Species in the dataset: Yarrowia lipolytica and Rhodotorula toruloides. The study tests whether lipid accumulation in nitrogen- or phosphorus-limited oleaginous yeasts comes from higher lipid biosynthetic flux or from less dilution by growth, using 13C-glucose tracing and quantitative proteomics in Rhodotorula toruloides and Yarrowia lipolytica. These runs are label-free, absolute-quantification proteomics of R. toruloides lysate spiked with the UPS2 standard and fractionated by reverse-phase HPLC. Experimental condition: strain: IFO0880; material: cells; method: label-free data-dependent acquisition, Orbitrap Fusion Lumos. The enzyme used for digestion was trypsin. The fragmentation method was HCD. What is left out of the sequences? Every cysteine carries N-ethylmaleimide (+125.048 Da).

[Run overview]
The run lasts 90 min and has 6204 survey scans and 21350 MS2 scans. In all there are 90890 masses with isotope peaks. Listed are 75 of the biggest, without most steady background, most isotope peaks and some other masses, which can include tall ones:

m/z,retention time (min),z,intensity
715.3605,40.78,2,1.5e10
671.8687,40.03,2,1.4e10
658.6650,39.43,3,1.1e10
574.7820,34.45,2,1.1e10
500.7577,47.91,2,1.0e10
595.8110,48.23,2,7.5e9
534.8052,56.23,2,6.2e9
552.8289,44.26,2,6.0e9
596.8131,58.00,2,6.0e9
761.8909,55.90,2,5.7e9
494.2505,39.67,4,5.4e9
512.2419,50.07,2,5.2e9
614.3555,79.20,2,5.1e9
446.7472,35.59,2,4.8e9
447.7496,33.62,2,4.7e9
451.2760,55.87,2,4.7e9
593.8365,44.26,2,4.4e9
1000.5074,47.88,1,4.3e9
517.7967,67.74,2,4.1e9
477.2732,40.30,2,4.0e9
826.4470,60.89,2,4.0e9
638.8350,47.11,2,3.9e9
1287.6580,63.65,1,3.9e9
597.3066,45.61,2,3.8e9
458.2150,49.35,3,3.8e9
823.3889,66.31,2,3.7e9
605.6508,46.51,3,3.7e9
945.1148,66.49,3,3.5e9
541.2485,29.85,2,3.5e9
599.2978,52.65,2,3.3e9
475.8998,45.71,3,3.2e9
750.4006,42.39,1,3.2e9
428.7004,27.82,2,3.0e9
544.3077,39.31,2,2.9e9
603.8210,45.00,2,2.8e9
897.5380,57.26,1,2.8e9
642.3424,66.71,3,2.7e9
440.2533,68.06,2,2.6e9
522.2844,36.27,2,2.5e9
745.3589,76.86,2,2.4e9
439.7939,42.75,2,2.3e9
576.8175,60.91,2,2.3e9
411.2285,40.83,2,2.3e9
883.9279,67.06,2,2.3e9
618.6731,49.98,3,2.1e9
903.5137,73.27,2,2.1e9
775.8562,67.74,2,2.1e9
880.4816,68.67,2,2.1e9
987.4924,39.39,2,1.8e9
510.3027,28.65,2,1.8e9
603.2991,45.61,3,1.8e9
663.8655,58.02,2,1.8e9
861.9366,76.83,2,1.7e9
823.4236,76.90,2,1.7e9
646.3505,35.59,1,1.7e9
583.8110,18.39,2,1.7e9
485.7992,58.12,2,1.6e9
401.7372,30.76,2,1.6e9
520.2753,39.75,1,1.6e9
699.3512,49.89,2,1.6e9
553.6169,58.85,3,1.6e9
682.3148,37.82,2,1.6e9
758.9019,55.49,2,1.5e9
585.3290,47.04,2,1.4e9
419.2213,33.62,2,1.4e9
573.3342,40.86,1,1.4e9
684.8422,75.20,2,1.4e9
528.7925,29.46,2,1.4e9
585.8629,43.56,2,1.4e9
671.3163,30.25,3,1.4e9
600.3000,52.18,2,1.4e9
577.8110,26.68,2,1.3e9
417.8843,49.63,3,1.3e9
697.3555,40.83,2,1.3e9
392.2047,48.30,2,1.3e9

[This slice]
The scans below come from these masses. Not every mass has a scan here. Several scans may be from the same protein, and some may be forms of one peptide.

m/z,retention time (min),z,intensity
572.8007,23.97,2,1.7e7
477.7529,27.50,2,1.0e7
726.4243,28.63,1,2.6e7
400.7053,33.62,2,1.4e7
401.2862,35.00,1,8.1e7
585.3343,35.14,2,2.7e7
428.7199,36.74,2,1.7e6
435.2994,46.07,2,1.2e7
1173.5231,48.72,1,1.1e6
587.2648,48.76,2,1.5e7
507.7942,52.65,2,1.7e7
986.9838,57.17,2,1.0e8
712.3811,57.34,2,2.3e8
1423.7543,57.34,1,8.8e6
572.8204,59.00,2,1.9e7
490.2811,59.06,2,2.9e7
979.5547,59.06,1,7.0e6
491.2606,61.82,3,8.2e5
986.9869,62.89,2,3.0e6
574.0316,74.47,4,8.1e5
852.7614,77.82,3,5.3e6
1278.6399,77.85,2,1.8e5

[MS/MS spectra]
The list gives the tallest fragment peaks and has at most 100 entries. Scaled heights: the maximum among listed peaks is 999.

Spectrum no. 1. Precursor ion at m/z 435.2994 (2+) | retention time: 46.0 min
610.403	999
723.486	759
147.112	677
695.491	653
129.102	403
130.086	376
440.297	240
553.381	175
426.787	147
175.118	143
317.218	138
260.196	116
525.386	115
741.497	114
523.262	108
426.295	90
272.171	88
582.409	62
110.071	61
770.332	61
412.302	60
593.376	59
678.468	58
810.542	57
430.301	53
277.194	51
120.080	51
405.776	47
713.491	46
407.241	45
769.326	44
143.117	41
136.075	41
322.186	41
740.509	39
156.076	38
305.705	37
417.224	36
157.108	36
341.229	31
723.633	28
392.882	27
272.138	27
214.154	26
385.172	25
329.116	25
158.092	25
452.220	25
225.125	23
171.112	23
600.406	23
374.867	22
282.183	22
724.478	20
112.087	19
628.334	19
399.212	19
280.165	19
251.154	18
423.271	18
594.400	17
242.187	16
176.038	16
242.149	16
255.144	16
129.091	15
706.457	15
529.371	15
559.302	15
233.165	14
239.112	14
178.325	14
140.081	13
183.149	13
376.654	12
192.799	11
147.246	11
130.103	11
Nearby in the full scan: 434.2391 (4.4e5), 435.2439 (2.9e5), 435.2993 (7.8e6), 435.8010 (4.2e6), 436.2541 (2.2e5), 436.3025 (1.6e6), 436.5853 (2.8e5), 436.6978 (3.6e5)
Best candidate: RLAVLGLK
ID confidence: confident, 99%
Source protein: Adenosylmethionine-8-amino-7-oxononanoate aminotransferase (Rt10032_c20g6275, A0A511KPF7)
Peaks accounted for:
147.112: y1
260.196: y2
317.218: y3
430.301: y4
529.371: y5
600.406: y6
713.491: y7
341.229: b3
440.297: b4
553.381: b5
277.194: b5^2+
610.403: b6
305.705: b6^2+
723.486: b7
129.102: y1-18
130.086: y1-17
242.187: y2-18
423.271: b4-17
593.376: b6-17
706.457: b7-17
412.302: a4
525.386: a5
582.409: a6
695.491: a7
426.295: precursor-18^2+
426.787: precursor-17^2+
143.117: int AV-28
171.112: int AV
112.087: Imm-R-17

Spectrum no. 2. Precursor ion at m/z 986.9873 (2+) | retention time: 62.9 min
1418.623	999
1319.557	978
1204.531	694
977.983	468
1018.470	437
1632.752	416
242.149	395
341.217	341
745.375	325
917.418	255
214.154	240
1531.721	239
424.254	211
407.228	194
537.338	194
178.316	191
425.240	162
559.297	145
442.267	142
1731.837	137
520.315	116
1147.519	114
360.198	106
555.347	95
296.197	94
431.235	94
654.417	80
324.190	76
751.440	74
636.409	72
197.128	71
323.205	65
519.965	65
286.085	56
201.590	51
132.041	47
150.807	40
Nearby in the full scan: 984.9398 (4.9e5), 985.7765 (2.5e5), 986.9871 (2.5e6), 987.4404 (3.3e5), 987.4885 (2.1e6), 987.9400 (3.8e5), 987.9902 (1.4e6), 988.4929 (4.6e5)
Best candidate: QLVTIVDGETGDWQAGQR
ID confidence: confident, 99%
Source protein: RNA methyltransferase (AAT19DRAFT_9542, A0A2T0A2J2)
Peaks accounted for:
360.198: y3
431.235: y4
559.297: y5
745.375: y6
917.418: y8
1018.470: y9
1147.519: y10
1204.531: y11
1319.557: y12
1418.623: y13
1531.721: y14
1632.752: y15
1731.837: y16
242.149: b2
341.217: b3
442.267: b4
555.347: b5
654.417: b6
323.205: b3-18
324.190: b3-17
424.254: b4-18
425.240: b4-17
537.338: b5-18
636.409: b6-18
751.440: b7-18
214.154: a2
977.983: precursor-18^2+

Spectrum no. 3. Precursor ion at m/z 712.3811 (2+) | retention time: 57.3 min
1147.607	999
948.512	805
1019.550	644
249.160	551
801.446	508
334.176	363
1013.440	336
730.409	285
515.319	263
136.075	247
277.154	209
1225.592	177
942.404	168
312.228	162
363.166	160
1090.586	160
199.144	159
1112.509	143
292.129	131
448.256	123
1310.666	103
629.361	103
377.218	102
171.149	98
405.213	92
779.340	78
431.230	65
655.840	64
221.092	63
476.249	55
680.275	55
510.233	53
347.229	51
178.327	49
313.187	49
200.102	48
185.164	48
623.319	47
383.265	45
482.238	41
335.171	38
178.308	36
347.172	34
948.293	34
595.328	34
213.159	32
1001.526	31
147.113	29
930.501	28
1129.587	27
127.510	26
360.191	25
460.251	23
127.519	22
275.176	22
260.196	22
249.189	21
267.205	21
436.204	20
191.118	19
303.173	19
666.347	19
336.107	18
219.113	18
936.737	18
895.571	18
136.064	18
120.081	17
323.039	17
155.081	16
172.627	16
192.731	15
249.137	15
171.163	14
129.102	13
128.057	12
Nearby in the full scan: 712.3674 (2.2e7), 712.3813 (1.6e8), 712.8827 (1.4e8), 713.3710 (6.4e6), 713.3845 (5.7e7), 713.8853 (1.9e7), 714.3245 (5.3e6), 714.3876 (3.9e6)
Best candidate: IYGAAFATNPASLK
ID confidence: confident, 99%
Source protein: FGENESH: predicted gene_16.144 protein (FGENESH: predicted gene_16.144, A0A0K3CRC9)
Peaks accounted for:
147.113: y1
260.196: y2
347.229: y3
515.319: y5
629.361: y6
730.409: y7
801.446: y8
948.512: y9
1019.550: y10
1090.586: y11
1147.607: y12
1310.666: y13
655.840: y13^2+
277.154: b2
334.176: b3
405.213: b4
476.249: b5
623.319: b6
129.102: y1-18
930.501: y9-18
249.160: a2
377.218: a4
448.256: a5
191.118: int AF-28
200.102: int GAA
219.113: int AF
221.092: int YG
292.129: int YGA
347.172: int GAAF
363.166: int YGAA
120.081: Imm-F
136.075: Imm-Y
Probably mixed in: VVLVAYVDESDSK, 2+, precursor 712.37. Ions: b2 199.144, b3 312.228, y4 436.204, y6 680.275, y7 779.340, y8 942.404, y9 1013.440, y10 1112.509, y11 1225.592

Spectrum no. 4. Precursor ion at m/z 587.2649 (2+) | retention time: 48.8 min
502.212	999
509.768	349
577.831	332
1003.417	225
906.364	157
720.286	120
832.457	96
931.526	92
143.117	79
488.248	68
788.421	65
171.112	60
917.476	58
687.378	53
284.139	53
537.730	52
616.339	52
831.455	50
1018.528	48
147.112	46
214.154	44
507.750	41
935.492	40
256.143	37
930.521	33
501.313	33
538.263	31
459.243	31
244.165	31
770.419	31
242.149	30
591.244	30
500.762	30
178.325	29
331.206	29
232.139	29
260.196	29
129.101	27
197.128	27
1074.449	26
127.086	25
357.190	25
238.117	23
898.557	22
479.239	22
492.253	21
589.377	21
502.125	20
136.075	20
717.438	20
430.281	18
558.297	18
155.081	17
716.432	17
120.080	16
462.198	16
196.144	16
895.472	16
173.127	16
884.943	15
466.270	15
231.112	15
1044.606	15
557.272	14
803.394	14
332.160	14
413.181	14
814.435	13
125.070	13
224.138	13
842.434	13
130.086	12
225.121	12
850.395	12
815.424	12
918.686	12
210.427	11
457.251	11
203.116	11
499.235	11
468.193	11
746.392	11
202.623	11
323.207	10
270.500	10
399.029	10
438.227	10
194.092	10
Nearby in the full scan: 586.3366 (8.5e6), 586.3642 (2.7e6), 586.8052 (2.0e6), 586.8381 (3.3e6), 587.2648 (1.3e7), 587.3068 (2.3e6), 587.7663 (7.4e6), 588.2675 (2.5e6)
Best candidate: VAPWEESCK
ID confidence: confident, 99%
Source protein: a variant or close relative of Adenosylmethionine-8-amino-7-oxononanoate aminotransferase (Rt10032_c20g6275, A0A511KPF7)
Peaks accounted for:
147.112: y1
462.198: y3
591.244: y4
720.286: y5
906.364: y6
1003.417: y7
502.212: y7^2+
1074.449: y8
537.730: y8^2+
171.112: b2
129.101: y1-18
130.086: y1-17
143.117: a2
256.143: int PW-28
284.139: int PW
413.181: int PWE

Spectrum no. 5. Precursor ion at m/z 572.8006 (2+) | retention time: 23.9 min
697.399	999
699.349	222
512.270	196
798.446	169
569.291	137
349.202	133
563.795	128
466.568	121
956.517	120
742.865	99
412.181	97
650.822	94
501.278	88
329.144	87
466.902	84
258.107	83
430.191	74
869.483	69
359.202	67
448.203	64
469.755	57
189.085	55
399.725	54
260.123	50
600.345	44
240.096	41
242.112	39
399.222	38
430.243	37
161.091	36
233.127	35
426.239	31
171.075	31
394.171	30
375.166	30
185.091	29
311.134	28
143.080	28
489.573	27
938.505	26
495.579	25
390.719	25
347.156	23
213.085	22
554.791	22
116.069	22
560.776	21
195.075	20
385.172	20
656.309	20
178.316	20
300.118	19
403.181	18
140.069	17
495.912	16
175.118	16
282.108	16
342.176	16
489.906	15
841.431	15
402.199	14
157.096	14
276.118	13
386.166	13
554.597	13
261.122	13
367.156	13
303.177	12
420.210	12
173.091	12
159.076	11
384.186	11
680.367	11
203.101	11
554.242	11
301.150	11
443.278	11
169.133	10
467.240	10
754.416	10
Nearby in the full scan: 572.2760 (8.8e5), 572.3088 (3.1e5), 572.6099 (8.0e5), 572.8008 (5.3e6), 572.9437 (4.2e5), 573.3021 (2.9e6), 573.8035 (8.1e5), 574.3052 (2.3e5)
Best candidate: STSATPVAAPSR
ID confidence: confident, 99%
Source protein: Histone acetyltransferase (FGENESH: predicted gene_7.475, A0A0K3CET3)
Peaks accounted for:
175.118: y1
359.202: y3
430.243: y4
501.278: y5
600.345: y6
697.399: y7
349.202: y7^2+
798.446: y8
399.725: y8^2+
869.483: y9
956.517: y10
189.085: b2
276.118: b3
347.156: b4
448.203: b5
342.176: y3-17
680.367: y7-17
390.719: y8-18^2+
426.239: y9-18^2+
938.505: y10-18
469.755: y10-18^2+
171.075: b2-18
258.107: b3-18
329.144: b4-18
430.191: b5-18
161.091: a2
420.210: a5
563.795: precursor-18^2+
143.080: int AA
157.096: int PS-28
159.076: int SA
173.091: int AT
185.091: int PS
242.112: int TSA-18
260.123: int TSA

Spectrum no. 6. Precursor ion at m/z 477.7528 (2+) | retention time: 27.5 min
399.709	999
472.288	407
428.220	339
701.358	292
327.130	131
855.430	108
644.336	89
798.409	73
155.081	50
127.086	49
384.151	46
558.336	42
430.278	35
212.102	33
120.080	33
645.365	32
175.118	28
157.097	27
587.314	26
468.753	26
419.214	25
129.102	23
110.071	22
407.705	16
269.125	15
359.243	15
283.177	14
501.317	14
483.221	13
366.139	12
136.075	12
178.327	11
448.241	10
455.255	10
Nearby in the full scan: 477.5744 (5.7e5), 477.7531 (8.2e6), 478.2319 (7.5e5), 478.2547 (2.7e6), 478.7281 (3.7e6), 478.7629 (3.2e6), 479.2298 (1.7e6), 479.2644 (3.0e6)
Best candidate: VGPGGDPSLR
ID confidence: confident, 99%
Source protein: Uncharacterized protein (FGENESH: predicted gene_14.114, A0A0K3CNY3)
Peaks accounted for:
175.118: y1
472.288: y4
587.314: y5
644.336: y6
701.358: y7
798.409: y8
399.709: y8^2+
855.430: y9
428.220: y9^2+
157.097: b2
483.221: b6
419.214: y9-18^2+
129.102: a2
468.753: precursor-18^2+
127.086: int GP-28
155.081: int GP
212.102: int GPG
269.125: int GPGG
327.130: int PGGD
Probably mixed in: FGSHQASASGAALRA, 3+, precursor 477.58. Ions: y3 359.243, y4 430.278, y5 501.317, y6 558.336, y7 645.365

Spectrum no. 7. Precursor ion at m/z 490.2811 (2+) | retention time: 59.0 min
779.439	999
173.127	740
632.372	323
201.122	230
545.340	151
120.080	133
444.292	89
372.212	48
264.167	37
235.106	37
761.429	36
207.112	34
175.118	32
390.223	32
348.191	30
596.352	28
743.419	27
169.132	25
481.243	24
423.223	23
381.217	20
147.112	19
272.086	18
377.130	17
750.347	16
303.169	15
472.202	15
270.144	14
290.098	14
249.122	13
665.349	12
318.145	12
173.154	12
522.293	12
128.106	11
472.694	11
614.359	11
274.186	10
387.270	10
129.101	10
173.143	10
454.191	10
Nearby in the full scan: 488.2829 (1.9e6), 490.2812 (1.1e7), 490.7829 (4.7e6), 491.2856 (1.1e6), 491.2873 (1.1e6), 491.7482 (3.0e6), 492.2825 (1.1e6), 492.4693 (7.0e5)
Best candidate: SIFSTGLVR
ID confidence: confident, 99%
Source protein: Adenosylmethionine-8-amino-7-oxononanoate aminotransferase (Rt10032_c20g6275, A0A511KPF7)
Peaks accounted for:
175.118: y1
274.186: y2
387.270: y3
444.292: y4
545.340: y5
632.372: y6
779.439: y7
390.223: y7^2+
201.122: b2
348.191: b3
264.167: y5-18^2+
614.359: y6-18
761.429: y7-18
381.217: y7-18^2+
173.127: a2
207.112: int FS-28
235.106: int FS
120.080: Imm-F

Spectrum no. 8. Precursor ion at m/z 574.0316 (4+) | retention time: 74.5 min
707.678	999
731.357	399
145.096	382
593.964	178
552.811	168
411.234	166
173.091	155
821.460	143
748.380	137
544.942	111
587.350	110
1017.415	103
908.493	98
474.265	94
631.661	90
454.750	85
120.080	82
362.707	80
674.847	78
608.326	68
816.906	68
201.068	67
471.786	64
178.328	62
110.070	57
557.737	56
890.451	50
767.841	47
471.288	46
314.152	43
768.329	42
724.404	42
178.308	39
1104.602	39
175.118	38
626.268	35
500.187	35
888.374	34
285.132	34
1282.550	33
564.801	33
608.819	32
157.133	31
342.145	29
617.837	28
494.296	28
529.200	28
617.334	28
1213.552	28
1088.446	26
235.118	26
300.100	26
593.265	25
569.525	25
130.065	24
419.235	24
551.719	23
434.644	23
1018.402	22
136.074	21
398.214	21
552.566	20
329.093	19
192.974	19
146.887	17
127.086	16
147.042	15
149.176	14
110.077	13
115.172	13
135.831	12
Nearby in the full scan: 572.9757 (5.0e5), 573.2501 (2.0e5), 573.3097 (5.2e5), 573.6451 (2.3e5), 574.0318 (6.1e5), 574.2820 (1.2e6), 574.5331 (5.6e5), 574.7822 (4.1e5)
Best candidate: TACLFHFDEPVSPHLAVER
ID confidence: confident, 99%
Source protein: Adenosylmethionine-8-amino-7-oxononanoate aminotransferase (Rt10032_c20g6275, A0A511KPF7)
Peaks accounted for:
175.118: y1
474.265: y4
587.350: y5
724.404: y6
362.707: y6^2+
821.460: y7
411.234: y7^2+
908.493: y8
454.750: y8^2+
1104.602: y10
552.811: y10^2+
617.334: y11^2+
674.847: y12^2+
748.380: y13^2+
816.906: y14^2+
544.942: y14^3+
890.451: y15^2+
593.964: y15^3+
631.661: y16^3+
707.678: y17^3+
731.357: y18^3+
173.091: b2
608.326: y11-18^2+
608.819: y11-17^2+
145.096: a2
569.525: precursor-18^4+
235.118: int PH
285.132: int FH
300.100: int AC
314.152: int CL-28
342.145: int CL
529.200: int HFDE
110.070: Imm-H
120.080: Imm-F
617.837: y11^2+ iso1

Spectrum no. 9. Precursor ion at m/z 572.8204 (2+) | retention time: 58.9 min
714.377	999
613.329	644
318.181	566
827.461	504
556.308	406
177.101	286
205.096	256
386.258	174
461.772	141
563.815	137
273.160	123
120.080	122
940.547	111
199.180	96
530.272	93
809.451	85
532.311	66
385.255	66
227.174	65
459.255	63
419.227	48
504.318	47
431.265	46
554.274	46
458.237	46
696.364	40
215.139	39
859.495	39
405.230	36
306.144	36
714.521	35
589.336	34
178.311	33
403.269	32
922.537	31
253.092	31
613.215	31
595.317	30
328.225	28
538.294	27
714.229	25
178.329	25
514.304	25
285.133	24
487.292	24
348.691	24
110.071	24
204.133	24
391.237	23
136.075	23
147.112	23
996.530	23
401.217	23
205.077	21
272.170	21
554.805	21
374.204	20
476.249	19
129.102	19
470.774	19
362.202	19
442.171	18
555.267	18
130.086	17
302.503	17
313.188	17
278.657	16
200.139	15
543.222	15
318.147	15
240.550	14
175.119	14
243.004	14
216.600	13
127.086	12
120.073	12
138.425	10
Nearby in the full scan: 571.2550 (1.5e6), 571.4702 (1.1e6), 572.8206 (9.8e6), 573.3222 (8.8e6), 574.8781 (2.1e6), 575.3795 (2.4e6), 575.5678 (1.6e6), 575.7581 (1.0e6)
Best candidate: GFLLTGPPGTGK
ID confidence: confident, 99%
Source protein: FGENESH: predicted gene_2.654 protein (FGENESH: predicted gene_2.654, A0A0K3C7E4)
Peaks accounted for:
147.112: y1
204.133: y2
362.202: y4
459.255: y5
556.308: y6
278.657: y6^2+
613.329: y7
714.377: y8
827.461: y9
940.547: y10
470.774: y10^2+
205.096: b2
318.181: b3
431.265: b4
532.311: b5
589.336: b6
129.102: y1-18
130.086: y1-17
538.294: y6-18
595.317: y7-18
696.364: y8-18
348.691: y8-18^2+
809.451: y9-18
405.230: y9-18^2+
922.537: y10-18
461.772: y10-18^2+
514.304: b5-18
177.101: a2
403.269: a4
504.318: a5
563.815: precursor-18^2+
199.180: int LL-28
215.139: int LT
227.174: int LL
328.225: int LLT
120.080: Imm-F

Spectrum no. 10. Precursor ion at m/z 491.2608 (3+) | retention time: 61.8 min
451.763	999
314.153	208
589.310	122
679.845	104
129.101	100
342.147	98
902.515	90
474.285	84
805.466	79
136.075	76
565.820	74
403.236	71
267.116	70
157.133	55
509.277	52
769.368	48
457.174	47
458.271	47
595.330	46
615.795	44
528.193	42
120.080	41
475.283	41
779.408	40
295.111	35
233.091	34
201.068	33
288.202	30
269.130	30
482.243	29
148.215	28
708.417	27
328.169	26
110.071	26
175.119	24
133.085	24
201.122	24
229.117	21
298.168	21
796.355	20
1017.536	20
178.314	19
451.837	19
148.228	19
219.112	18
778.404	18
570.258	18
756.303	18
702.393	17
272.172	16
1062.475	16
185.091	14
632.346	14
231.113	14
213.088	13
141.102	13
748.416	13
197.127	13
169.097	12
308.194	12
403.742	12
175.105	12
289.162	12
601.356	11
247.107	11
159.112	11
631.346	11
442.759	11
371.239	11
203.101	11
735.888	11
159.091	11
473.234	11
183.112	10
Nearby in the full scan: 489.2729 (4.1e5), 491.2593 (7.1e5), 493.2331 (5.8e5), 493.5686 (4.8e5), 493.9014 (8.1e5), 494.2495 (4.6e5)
Best candidate: LCLDPPLHSVPR
ID confidence: confident, 99%
Source protein: Histone acetyltransferase (FGENESH: predicted gene_7.475, A0A0K3CET3)
Peaks accounted for:
175.119: y1
272.172: y2
371.239: y3
458.271: y4
595.330: y5
298.168: y5^2+
708.417: y6
805.466: y7
403.236: y7^2+
902.515: y8
451.763: y8^2+
509.277: y9^2+
565.820: y10^2+
679.845: y11^2+
342.147: b2
570.258: b4
289.162: y5-18^2+
442.759: y8-18^2+
314.153: a2
185.091: int DP-28
197.127: int VP
201.122: int LD-28
213.088: int DP
229.117: int LD
308.194: int PPL
457.174: int CLD
110.071: Imm-H

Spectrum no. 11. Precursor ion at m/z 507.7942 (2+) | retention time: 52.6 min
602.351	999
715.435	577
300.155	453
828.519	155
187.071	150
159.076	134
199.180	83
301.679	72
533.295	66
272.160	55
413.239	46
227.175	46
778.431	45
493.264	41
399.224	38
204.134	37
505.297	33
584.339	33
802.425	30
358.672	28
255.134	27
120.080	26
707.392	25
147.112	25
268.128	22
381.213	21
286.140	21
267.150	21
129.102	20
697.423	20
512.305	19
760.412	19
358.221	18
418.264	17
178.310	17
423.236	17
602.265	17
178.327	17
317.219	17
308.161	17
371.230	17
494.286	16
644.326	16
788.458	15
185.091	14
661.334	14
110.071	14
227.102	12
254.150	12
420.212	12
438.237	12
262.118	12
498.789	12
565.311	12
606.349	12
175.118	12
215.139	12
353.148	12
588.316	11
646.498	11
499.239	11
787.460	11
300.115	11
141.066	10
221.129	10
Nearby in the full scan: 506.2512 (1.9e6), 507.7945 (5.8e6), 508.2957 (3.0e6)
Best candidate: DAILPSTIGK
ID confidence: confident, 99%
Source protein: Histone acetyltransferase (FGENESH: predicted gene_7.475, A0A0K3CET3)
Peaks accounted for:
147.112: y1
204.134: y2
317.219: y3
418.264: y4
505.297: y5
602.351: y6
301.679: y6^2+
715.435: y7
358.221: y7^2+
828.519: y8
187.071: b2
300.155: b3
413.239: b4
129.102: y1-18
584.339: y6-18
697.423: y7-18
159.076: a2
272.160: a3
498.789: precursor-18^2+
185.091: int PS
199.180: int IL-28
215.139: int TI
227.175: int IL
268.128: int PST-18
286.140: int PST
399.224: int LPST

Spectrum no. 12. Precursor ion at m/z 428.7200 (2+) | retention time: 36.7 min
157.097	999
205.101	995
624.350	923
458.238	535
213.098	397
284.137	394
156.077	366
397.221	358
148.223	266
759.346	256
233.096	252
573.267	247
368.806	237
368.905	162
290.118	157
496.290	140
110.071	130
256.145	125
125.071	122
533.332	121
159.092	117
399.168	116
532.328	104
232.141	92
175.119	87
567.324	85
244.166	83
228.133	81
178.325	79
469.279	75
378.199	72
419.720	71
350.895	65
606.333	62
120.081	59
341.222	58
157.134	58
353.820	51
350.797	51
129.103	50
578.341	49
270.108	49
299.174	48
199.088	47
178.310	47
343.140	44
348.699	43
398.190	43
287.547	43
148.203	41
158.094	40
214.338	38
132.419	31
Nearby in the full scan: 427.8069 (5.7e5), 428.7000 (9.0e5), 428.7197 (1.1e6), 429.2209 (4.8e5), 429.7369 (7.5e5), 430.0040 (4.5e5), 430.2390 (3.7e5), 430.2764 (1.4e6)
Best candidate: TMGAVLAGH
ID confidence: confident, 99%
Source protein: Adenosylmethionine-8-amino-7-oxononanoate aminotransferase (Rt10032_c20g6275, A0A511KPF7)
Peaks accounted for:
156.077: y1
213.098: y2
284.137: y3
397.221: y4
496.290: y5
567.324: y6
624.350: y7
378.199: y8^2+
233.096: b2
290.118: b3
343.140: b4-18
205.101: a2
419.720: precursor-18^2+
341.222: int GAVL
110.071: Imm-H

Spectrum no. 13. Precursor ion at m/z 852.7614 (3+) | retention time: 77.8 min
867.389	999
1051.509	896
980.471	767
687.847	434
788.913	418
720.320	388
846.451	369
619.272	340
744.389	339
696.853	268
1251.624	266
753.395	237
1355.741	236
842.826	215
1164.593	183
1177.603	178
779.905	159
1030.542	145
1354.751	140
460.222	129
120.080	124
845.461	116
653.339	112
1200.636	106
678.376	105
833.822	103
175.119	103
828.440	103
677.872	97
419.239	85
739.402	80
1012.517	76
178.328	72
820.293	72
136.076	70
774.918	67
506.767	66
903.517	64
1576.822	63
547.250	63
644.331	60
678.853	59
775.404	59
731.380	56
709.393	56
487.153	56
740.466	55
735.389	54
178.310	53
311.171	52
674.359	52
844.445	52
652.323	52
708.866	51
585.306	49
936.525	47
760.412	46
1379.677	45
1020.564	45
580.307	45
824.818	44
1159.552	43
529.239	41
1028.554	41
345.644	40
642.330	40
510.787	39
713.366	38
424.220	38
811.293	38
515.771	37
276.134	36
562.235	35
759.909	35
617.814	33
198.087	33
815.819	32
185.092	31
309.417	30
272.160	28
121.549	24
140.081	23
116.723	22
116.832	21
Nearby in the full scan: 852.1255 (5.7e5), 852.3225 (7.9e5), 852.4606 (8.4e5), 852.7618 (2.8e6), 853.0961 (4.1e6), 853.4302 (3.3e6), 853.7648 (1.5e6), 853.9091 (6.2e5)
Best candidate: APIHPSAATPSFQSLAIFTGEEER
ID confidence: confident, 99%
Source protein: FGENESH: predicted gene_2.654 protein (FGENESH: predicted gene_2.654, A0A0K3C7E4)
Peaks accounted for:
175.119: y1
619.272: y5
720.320: y6
867.389: y7
980.471: y8
1051.509: y9
1164.593: y10
1251.624: y11
1379.677: y12
419.239: b4
674.359: b7
846.451: b9
1030.542: b11
515.771: b11^2+
1177.603: b12
653.339: b13^2+
696.853: b14^2+
753.395: b15^2+
1576.822: b16
788.913: b16^2+
845.461: b17^2+
828.440: b9-18
1012.517: b11-18
506.767: b11-18^2+
580.307: b12-18^2+
644.331: b13-18^2+
687.847: b14-18^2+
744.389: b15-18^2+
779.905: b16-18^2+
185.092: int PS
272.160: int SLA
276.134: int FQ
460.222: int PSFQ
547.250: int PSFQS
120.080: Imm-F

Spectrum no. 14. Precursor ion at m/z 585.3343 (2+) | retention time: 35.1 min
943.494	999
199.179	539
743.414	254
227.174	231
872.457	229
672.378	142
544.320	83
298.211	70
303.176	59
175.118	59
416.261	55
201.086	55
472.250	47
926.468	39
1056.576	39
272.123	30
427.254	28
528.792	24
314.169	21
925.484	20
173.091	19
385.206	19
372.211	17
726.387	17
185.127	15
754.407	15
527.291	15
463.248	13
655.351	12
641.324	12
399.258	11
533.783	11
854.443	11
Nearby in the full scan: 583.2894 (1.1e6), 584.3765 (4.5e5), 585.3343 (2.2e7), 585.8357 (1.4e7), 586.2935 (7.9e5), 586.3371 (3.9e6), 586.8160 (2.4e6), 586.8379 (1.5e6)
Best candidate: LIAEAQQIQR
ID confidence: confident, 99%
Source protein: RNA methyltransferase (AAT19DRAFT_9542, A0A2T0A2J2)
Peaks accounted for:
175.118: y1
303.176: y2
416.261: y3
544.320: y4
672.378: y5
743.414: y6
372.211: y6^2+
872.457: y7
943.494: y8
472.250: y8^2+
1056.576: y9
528.792: y9^2+
227.174: b2
298.211: b3
427.254: b4
754.407: b7
527.291: y4-17
655.351: y5-17
726.387: y6-17
854.443: y7-18
925.484: y8-18
926.468: y8-17
463.248: y8-18^2+
199.179: a2
399.258: a4
173.091: int AE-28
185.127: int IA
201.086: int AE
272.123: int AEA
314.169: int IAE
385.206: int IAEA

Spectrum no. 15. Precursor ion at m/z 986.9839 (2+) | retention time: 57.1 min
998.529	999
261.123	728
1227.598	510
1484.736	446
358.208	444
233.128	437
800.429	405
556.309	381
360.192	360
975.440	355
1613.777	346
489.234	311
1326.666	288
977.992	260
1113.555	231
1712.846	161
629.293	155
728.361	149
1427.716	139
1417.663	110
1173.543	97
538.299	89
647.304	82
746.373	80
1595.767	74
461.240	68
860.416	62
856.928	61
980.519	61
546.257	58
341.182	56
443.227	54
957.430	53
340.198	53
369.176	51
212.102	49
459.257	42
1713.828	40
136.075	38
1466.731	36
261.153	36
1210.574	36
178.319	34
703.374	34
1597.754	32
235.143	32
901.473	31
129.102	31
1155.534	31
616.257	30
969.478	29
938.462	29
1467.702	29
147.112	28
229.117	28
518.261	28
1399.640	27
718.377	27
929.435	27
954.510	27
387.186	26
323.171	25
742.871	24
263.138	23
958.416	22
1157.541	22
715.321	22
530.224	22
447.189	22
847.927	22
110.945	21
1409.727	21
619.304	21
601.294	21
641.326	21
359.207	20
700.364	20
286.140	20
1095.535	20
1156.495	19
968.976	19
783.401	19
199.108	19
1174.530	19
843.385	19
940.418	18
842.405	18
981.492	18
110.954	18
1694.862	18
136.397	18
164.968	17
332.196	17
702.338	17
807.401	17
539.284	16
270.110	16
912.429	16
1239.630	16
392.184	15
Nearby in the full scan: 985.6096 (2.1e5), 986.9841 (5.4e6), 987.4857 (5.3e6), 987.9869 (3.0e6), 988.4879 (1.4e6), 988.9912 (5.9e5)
Best candidate: unidentified

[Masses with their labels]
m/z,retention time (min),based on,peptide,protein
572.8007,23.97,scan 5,STSATPVAAPSR,Histone acetyltransferase (A0A0K3CET3)
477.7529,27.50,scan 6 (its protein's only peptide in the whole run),VGPGGDPSLR,Uncharacterized protein (A0A0K3CNY3) (rests on one peptide)
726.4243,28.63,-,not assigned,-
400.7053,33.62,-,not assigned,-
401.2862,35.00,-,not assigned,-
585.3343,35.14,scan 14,LIAEAQQIQR,RNA methyltransferase (A0A2T0A2J2)
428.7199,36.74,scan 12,TMGAVLAGH,Adenosylmethionine-8-amino-7-oxononanoate aminotransferase (A0A511KPF7)
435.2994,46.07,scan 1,RLAVLGLK,Adenosylmethionine-8-amino-7-oxononanoate aminotransferase (A0A511KPF7)
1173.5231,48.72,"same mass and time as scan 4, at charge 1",VAPWEESCK,a variant or close relative of Adenosylmethionine-8-amino-7-oxononanoate aminotransferase (A0A511KPF7)
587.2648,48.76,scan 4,VAPWEESCK,a variant or close relative of Adenosylmethionine-8-amino-7-oxononanoate aminotransferase (A0A511KPF7)
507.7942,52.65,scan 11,DAILPSTIGK,Histone acetyltransferase (A0A0K3CET3)
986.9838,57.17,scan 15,not assigned,-
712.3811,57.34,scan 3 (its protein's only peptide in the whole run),IYGAAFATNPASLK,FGENESH: predicted gene_16.144 protein (A0A0K3CRC9) (rests on one peptide)
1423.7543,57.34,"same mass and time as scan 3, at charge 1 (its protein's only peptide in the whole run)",IYGAAFATNPASLK,FGENESH: predicted gene_16.144 protein (A0A0K3CRC9) (rests on one peptide)
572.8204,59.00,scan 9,GFLLTGPPGTGK,FGENESH: predicted gene_2.654 protein (A0A0K3C7E4)
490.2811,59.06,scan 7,SIFSTGLVR,Adenosylmethionine-8-amino-7-oxononanoate aminotransferase (A0A511KPF7)
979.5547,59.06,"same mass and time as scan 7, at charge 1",SIFSTGLVR,Adenosylmethionine-8-amino-7-oxononanoate aminotransferase (A0A511KPF7)
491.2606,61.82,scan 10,LCLDPPLHSVPR,Histone acetyltransferase (A0A0K3CET3)
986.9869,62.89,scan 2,QLVTIVDGETGDWQAGQR,RNA methyltransferase (A0A2T0A2J2)
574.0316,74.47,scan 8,TACLFHFDEPVSPHLAVER,Adenosylmethionine-8-amino-7-oxononanoate aminotransferase (A0A511KPF7)
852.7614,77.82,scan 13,APIHPSAATPSFQSLAIFTGEEER,FGENESH: predicted gene_2.654 protein (A0A0K3C7E4)
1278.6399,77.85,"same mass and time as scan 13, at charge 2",APIHPSAATPSFQSLAIFTGEEER,FGENESH: predicted gene_2.654 protein (A0A0K3C7E4)

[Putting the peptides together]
- Scans 1, 4, 7, 8 and 12: 5 peptides of Adenosylmethionine-8-amino-7-oxononanoate aminotransferase (Rt10032_c20g6275, A0A511KPF7) or of its close relatives.
- Scans 2 and 14: 2 peptides of RNA methyltransferase (AAT19DRAFT_9542, A0A2T0A2J2). These scans cover residues 154-163 and 211-228 of its 388 residues.
- Scans 5, 10 and 11: 3 peptides of Histone acetyltransferase (FGENESH: predicted gene_7.475, A0A0K3CET3). These scans cover residues 214-225, 242-251 and 1262-1273 of its 1342 residues.
- Scans 9 and 13: 2 peptides of FGENESH: predicted gene_2.654 protein (FGENESH: predicted gene_2.654, A0A0K3C7E4). These scans cover residues 508-519 and 1002-1025 of its 1198 residues.